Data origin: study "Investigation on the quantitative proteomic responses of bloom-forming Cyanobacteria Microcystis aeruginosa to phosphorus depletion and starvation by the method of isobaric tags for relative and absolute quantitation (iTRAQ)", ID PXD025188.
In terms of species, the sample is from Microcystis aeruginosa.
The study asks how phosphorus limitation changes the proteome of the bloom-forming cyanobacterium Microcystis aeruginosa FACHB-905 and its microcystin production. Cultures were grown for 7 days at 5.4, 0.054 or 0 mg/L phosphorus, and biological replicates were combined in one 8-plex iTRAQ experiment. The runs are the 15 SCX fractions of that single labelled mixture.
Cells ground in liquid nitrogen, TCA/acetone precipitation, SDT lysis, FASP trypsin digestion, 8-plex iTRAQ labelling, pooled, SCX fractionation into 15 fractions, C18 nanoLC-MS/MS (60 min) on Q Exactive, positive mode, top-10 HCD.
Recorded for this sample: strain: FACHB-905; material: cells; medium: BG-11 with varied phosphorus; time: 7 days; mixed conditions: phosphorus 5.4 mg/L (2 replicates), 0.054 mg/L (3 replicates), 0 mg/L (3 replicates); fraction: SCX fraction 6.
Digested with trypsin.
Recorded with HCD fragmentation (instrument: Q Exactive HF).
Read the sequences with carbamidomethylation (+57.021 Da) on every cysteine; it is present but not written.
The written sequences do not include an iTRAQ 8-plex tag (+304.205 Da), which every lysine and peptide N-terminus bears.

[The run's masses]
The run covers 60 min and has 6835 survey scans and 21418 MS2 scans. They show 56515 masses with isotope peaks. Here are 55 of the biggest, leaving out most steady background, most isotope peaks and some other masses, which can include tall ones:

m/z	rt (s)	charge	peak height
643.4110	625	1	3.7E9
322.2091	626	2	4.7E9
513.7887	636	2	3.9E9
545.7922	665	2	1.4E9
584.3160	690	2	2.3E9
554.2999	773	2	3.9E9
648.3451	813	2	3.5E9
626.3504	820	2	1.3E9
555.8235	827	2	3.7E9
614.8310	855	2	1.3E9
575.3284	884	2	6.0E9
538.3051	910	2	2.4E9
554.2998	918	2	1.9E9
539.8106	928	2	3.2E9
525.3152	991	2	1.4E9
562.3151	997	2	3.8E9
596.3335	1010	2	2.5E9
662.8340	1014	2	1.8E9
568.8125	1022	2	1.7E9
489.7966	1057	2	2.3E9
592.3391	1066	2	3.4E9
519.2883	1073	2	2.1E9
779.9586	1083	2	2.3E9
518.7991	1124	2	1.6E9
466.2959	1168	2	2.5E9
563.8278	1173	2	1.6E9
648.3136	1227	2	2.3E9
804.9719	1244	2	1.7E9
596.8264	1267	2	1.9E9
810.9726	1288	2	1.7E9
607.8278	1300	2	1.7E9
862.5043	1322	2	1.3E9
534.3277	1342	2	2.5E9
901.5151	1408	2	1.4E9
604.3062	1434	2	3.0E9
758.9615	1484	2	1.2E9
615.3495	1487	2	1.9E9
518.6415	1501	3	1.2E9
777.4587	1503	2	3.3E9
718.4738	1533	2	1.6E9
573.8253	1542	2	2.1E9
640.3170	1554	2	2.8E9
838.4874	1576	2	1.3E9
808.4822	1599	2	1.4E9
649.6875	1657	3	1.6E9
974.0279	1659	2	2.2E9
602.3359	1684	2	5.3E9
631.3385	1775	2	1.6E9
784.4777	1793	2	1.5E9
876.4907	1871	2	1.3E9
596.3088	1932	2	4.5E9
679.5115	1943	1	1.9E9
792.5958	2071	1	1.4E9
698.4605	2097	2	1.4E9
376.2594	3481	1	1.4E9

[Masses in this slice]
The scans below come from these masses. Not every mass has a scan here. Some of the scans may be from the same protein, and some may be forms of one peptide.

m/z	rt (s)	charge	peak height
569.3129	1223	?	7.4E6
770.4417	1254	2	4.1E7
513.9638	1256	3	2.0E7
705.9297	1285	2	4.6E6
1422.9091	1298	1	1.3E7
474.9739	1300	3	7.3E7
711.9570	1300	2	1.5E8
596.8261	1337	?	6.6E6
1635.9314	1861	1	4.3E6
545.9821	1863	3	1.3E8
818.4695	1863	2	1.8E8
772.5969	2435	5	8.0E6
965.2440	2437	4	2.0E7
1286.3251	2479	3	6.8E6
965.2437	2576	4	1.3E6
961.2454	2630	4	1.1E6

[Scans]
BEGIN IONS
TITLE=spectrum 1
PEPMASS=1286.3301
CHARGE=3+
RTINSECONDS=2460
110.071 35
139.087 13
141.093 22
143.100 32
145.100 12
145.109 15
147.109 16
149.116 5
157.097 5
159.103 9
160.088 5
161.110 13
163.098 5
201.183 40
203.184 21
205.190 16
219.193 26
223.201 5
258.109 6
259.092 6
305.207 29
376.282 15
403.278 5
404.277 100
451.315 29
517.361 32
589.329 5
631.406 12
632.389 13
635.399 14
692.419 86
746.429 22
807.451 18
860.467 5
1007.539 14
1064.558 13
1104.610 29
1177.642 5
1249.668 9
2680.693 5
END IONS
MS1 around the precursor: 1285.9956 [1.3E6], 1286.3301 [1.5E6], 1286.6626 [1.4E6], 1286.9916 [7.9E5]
Annotation: 404.277: b1, 692.419: y4, 110.071: imm(H), 517.361: b2, 451.315: y1, 1104.610: y8, 746.429: b4, 807.451: y5, 376.282: a1, 1007.539: b6, 635.399: y3, 1064.558: b7, 631.406: b3, 258.109: internal AEG, 860.467: b5, 1177.642: b8
Best hit: VINDNFGLAEGLMTTVHSM[Oxidation]TATQPTVDGPSK as its M+1 isotope
Match confidence: 50%
Runners-up: VINDNFGLAEGLM[Oxidation]TTVHSMTATQPTVDGPSK as its M+1 isotope - 35%
Protein: Glyceraldehyde-3-phosphate dehydrogenase (MAE_34890, B0JMM6)

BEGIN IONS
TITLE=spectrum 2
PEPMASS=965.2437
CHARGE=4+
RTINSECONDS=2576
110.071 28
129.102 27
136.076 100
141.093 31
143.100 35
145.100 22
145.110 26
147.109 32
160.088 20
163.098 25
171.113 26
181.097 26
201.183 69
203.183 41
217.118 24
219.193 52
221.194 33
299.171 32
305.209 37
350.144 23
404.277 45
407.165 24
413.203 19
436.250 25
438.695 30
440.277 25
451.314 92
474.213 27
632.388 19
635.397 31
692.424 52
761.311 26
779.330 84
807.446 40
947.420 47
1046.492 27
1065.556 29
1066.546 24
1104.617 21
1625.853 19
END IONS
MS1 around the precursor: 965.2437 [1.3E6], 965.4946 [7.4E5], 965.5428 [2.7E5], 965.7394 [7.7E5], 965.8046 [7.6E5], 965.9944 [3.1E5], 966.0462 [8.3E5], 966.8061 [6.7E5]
Annotation: 451.314: y1, 692.424: y4, 404.277: b1, 807.446: y5, 305.209: intact tag, 635.397: y3, 1065.556: b7, 110.071: imm(H), 1104.617: y8, 413.203: internal PTVD, 632.388: b3
Best hit: VIN[Deamidated]DNFGLAEGLMTTVHSM[Oxidation]TATQPTVDGPSK as its M+1 isotope
Match confidence: 85%
Runners-up: another sequence or form - 15%
Protein: Glyceraldehyde-3-phosphate dehydrogenase (MAE_34890, B0JMM6)

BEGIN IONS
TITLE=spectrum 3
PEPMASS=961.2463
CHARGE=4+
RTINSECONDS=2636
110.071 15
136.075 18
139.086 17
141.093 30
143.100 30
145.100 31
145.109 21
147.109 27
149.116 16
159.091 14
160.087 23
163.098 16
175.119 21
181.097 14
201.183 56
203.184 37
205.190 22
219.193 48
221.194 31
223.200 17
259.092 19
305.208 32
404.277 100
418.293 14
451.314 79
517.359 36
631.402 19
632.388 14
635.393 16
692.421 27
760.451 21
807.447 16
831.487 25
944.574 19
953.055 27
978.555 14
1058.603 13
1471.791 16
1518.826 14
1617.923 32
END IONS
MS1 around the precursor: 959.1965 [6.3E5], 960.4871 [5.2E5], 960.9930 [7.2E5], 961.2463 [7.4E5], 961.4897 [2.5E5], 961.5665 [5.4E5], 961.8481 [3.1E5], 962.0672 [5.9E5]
Annotation: 404.277: b1, 451.314: y1, 517.359: b2, 305.208: intact tag, 692.421: y4, 635.393: y3, 807.447: y5, 110.071: imm(H), 632.388: b3
Best hit: VIN[Deamidated]DNFGLAEGLMTTVHSMTATQPTVDGPSK as its M+1 isotope
Match confidence: 40%
Runners-up: VINDNFGLAEGLMTTVHSMTATQ[Deamidated]PTVDGPSK as its M+1 isotope - 15%; another sequence or form - 45%
Protein: Glyceraldehyde-3-phosphate dehydrogenase (MAE_34890, B0JMM6), if the peptide is right

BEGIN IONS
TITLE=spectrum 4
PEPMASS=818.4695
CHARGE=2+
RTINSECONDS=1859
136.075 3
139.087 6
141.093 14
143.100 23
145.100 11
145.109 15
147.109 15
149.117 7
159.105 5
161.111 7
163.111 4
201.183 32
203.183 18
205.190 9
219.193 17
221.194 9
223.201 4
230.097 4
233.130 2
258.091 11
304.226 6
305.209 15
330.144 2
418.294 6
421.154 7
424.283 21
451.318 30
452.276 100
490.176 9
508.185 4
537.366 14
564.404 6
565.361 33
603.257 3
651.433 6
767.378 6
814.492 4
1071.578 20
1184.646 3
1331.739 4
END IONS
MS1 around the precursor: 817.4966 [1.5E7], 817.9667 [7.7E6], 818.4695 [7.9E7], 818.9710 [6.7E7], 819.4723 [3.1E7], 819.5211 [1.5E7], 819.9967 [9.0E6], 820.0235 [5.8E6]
Annotation: 452.276: b1, 565.361: b2, 451.318: y1, 424.283: a1, 1071.578: y6, 305.209: intact tag, 537.366: a2, 258.091: internal PC, 421.154: internal PCY, 651.433: y3, 564.404: y2, 508.185: internal PCYS, 230.097: internal PC-CO, 814.492: y4, 136.075: imm(Y), 1184.646: y7
Best hit: FIPCYSIK
Match confidence: 99%
Protein: Glyceraldehyde-3-phosphate dehydrogenase (MAE_34890, B0JMM6)

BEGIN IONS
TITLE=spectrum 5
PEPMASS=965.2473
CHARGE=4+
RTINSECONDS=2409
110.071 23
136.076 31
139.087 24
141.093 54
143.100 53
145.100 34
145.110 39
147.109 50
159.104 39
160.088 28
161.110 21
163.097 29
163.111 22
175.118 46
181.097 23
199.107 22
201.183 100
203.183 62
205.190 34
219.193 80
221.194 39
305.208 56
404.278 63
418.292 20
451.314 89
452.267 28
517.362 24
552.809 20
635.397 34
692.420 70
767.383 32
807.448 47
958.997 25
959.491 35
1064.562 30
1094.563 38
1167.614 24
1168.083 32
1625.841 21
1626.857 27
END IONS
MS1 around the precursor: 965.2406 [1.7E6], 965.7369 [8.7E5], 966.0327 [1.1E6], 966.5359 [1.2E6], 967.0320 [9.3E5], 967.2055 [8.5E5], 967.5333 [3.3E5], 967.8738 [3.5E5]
Annotation: 451.314: y1, 692.420: y4, 404.278: b1, 305.208: intact tag, 807.448: y5, 635.397: y3, 1064.562: b7, 517.362: b2, 110.071: imm(H), 552.809: y8++
Best hit: VINDNFGLAEGLM[Oxidation]TTVHSMTATQPTVDGPSK as its M+2 isotope
Match confidence: 45%
Runners-up: VINDNFGLAEGLMTTVHSM[Oxidation]TATQPTVDGPSK as its M+2 isotope - 40%; another sequence or form - 15%
Protein: Glyceraldehyde-3-phosphate dehydrogenase (MAE_34890, B0JMM6)

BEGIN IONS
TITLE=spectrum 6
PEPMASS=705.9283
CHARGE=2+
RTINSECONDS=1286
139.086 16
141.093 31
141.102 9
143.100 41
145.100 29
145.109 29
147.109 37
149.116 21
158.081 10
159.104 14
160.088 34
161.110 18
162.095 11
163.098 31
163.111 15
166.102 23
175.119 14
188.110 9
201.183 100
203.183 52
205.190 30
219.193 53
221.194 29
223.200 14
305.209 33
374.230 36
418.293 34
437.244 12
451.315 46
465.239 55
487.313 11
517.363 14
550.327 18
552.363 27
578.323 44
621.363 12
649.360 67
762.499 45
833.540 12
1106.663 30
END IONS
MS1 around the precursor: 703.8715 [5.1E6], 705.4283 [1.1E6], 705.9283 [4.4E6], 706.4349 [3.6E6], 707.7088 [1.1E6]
Annotation: 649.360: b3, 465.239: b1, 451.315: y1, 762.499: y4, 578.323: b2, 305.209: intact tag, 552.363: y2, 550.327: a2, 833.540: y5, 621.363: a3, 437.244: a1
Best hit: CLAPITK
Match confidence: 98%
Protein: Glyceraldehyde-3-phosphate dehydrogenase (MAE_34890, B0JMM6)

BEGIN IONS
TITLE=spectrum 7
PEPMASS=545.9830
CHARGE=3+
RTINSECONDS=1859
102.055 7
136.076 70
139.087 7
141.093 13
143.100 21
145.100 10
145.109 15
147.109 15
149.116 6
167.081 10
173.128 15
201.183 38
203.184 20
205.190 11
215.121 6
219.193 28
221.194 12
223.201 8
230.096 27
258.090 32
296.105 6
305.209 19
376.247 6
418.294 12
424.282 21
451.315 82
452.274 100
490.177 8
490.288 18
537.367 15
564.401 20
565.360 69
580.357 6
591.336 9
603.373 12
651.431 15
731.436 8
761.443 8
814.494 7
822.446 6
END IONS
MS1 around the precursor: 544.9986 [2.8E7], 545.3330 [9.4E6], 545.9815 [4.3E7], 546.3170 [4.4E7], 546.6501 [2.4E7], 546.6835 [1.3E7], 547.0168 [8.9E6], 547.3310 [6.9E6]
Same neutral mass as scan 4, in a different charge state and at about the same time. The peaks in common include scan 4's b1, b2, y1, y2, y3 and y4.
Annotation: 452.274: b1, 451.315: y1, 136.076: imm(Y), 565.360: b2, 258.090: internal PC, 230.096: internal PC-CO, 424.282: a1, 564.401: y2, 305.209: intact tag, 537.367: a2, 651.431: y3, 814.494: y4, 822.446: b4
Best hit: FIPCYSIK
Match confidence: 99%
Protein: Glyceraldehyde-3-phosphate dehydrogenase (MAE_34890, B0JMM6)

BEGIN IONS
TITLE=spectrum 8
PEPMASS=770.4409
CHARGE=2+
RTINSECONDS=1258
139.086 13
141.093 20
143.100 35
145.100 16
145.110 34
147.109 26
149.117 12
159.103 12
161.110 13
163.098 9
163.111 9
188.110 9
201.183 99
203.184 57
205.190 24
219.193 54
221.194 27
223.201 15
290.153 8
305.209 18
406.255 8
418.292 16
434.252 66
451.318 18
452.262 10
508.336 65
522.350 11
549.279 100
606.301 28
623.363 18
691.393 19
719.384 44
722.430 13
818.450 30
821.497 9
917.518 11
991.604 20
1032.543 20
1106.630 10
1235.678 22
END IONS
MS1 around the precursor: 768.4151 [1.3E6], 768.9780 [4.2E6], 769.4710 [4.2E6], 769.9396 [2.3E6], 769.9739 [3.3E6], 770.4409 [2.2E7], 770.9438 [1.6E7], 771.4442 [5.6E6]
Annotation: 549.279: b2, 434.252: b1, 508.336: y2, 719.384: b4, 818.450: b5, 606.301: b3, 1032.543: b7, 991.604: y7, 691.393: a4, 623.363: y3, 305.209: intact tag, 451.318: y1, 722.430: y4, 917.518: b6, 1106.630: y8, 821.497: y5, 406.255: a1
Best hit: EDGIVVDGK
Match confidence: 99%
Protein: Glyceraldehyde-3-phosphate dehydrogenase (MAE_34890, B0JMM6)

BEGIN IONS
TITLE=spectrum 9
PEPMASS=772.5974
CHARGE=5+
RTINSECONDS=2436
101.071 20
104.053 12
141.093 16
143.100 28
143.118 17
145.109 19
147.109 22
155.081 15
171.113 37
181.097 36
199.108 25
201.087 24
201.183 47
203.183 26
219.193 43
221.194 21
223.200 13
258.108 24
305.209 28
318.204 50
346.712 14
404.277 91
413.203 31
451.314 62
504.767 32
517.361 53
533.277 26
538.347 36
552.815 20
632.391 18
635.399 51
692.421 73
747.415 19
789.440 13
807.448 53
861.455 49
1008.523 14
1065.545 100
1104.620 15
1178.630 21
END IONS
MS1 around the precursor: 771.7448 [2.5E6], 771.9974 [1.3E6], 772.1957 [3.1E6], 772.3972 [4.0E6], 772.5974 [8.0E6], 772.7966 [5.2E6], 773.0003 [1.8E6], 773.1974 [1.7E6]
Annotation: 1065.545: b7, 404.277: b1, 692.421: y4, 451.314: y1, 517.361: b2, 807.448: y5, 635.399: y3, 318.204: y3++, 861.455: b5, 171.113: internal GL, 538.347: y2, 181.097: internal PT-H2O, 413.203: internal PTVD, 305.209: intact tag, 199.108: internal PT, 258.108: internal AEG, 201.087: internal AE, 1178.630: b8, 101.071: imm(Q), 552.815: y8++, 747.415: b4, 632.391: b3, 143.118: internal GL-CO, 1104.620: y8, 155.081: internal GP, 1008.523: b6, 346.712: y4++, 789.440: y5-H2O, 104.053: imm(M)
Best hit: VIN[Deamidated]DNFGLAEGLM[Oxidation]TTVHSMTATQPTVDGPSK as its M+2 isotope
Match confidence: 90%
Protein: Glyceraldehyde-3-phosphate dehydrogenase (MAE_34890, B0JMM6)

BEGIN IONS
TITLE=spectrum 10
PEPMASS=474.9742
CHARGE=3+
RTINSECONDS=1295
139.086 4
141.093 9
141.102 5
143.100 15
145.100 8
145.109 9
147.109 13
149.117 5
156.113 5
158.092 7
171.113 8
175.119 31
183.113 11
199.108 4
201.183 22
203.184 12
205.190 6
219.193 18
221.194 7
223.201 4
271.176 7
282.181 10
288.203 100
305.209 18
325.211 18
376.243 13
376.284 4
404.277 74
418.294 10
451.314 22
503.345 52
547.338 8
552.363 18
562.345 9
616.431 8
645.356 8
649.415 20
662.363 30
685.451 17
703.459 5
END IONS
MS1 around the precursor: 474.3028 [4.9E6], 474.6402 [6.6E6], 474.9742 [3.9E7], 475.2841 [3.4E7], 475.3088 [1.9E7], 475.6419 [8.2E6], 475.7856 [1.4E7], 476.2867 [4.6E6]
Annotation: 404.277: b1, 503.345: b2, 451.314: y1, 649.415: y3, 305.209: intact tag, 552.363: y2, 325.211: y3++, 685.451: b4-H2O, 616.431: b3, 703.459: b4, 376.284: a1
Best hit: VVISAPTK
Match confidence: 99%
Protein: Glyceraldehyde-3-phosphate dehydrogenase (MAE_34890, B0JMM6)

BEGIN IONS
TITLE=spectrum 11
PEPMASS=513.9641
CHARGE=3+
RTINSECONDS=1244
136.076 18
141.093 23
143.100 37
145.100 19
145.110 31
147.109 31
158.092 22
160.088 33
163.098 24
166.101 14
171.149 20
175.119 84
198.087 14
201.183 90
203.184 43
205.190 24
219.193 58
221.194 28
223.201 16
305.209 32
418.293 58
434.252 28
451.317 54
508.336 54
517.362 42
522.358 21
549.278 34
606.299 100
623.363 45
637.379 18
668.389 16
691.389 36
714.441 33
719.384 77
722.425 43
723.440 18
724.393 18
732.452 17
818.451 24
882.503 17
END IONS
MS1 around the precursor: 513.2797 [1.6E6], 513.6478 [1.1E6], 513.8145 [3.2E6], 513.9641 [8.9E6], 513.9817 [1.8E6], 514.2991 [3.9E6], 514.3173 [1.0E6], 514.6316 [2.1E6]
The same neutral mass as scan 8, at another charge and at about the same time. Shared peaks include scan 8's b2, b3, b4, b5, y1, y2, y3 and y4.
Annotation: 606.299: b3, 719.384: b4, 451.317: y1, 508.336: y2, 623.363: y3, 722.425: y4, 691.389: a4, 549.278: b2, 305.209: intact tag, 434.252: b1, 818.451: b5
Best hit: EDGIVVDGK
Match confidence: 99%
Protein: Glyceraldehyde-3-phosphate dehydrogenase (MAE_34890, B0JMM6)

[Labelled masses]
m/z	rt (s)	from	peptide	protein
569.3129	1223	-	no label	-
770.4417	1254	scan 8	EDGIVVDGK	Glyceraldehyde-3-phosphate dehydrogenase (B0JMM6)
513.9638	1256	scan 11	EDGIVVDGK	Glyceraldehyde-3-phosphate dehydrogenase (B0JMM6)
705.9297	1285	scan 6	CLAPITK	Glyceraldehyde-3-phosphate dehydrogenase (B0JMM6)
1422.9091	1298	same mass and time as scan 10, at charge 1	VVISAPTK	Glyceraldehyde-3-phosphate dehydrogenase (B0JMM6)
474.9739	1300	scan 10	VVISAPTK	Glyceraldehyde-3-phosphate dehydrogenase (B0JMM6)
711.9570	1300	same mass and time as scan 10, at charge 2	VVISAPTK	Glyceraldehyde-3-phosphate dehydrogenase (B0JMM6)
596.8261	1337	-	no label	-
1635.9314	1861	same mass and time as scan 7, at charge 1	FIPCYSIK	Glyceraldehyde-3-phosphate dehydrogenase (B0JMM6)
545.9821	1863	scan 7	FIPCYSIK	Glyceraldehyde-3-phosphate dehydrogenase (B0JMM6)
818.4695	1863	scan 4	FIPCYSIK	Glyceraldehyde-3-phosphate dehydrogenase (B0JMM6)
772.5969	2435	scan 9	VIN[Deamidated]DNFGLAEGLM[Oxidation]TTVHSMTATQPTVDGPSK as its M+2 isotope	Glyceraldehyde-3-phosphate dehydrogenase (B0JMM6)
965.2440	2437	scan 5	VINDNFGLAEGLM[Oxidation]TTVHSMTATQPTVDGPSK as its M+2 isotope (site uncertain)	Glyceraldehyde-3-phosphate dehydrogenase (B0JMM6)
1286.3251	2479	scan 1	VINDNFGLAEGLMTTVHSM[Oxidation]TATQPTVDGPSK as its M+1 isotope (site uncertain)	Glyceraldehyde-3-phosphate dehydrogenase (B0JMM6)
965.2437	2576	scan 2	VIN[Deamidated]DNFGLAEGLMTTVHSM[Oxidation]TATQPTVDGPSK as its M+1 isotope	Glyceraldehyde-3-phosphate dehydrogenase (B0JMM6)
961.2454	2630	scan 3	VIN[Deamidated]DNFGLAEGLMTTVHSMTATQPTVDGPSK as its M+1 isotope (only a guess)	Glyceraldehyde-3-phosphate dehydrogenase (B0JMM6), if the peptide is right

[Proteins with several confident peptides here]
- Scans 1, 2, 4, 5, 6, 7, 8, 9, 10 and 11: 5 peptides of Glyceraldehyde-3-phosphate dehydrogenase (MAE_34890, B0JMM6). These scans cover residues 63-79, 118-125 and 159-196 of its 344 residues. Scan 3 may belong here too.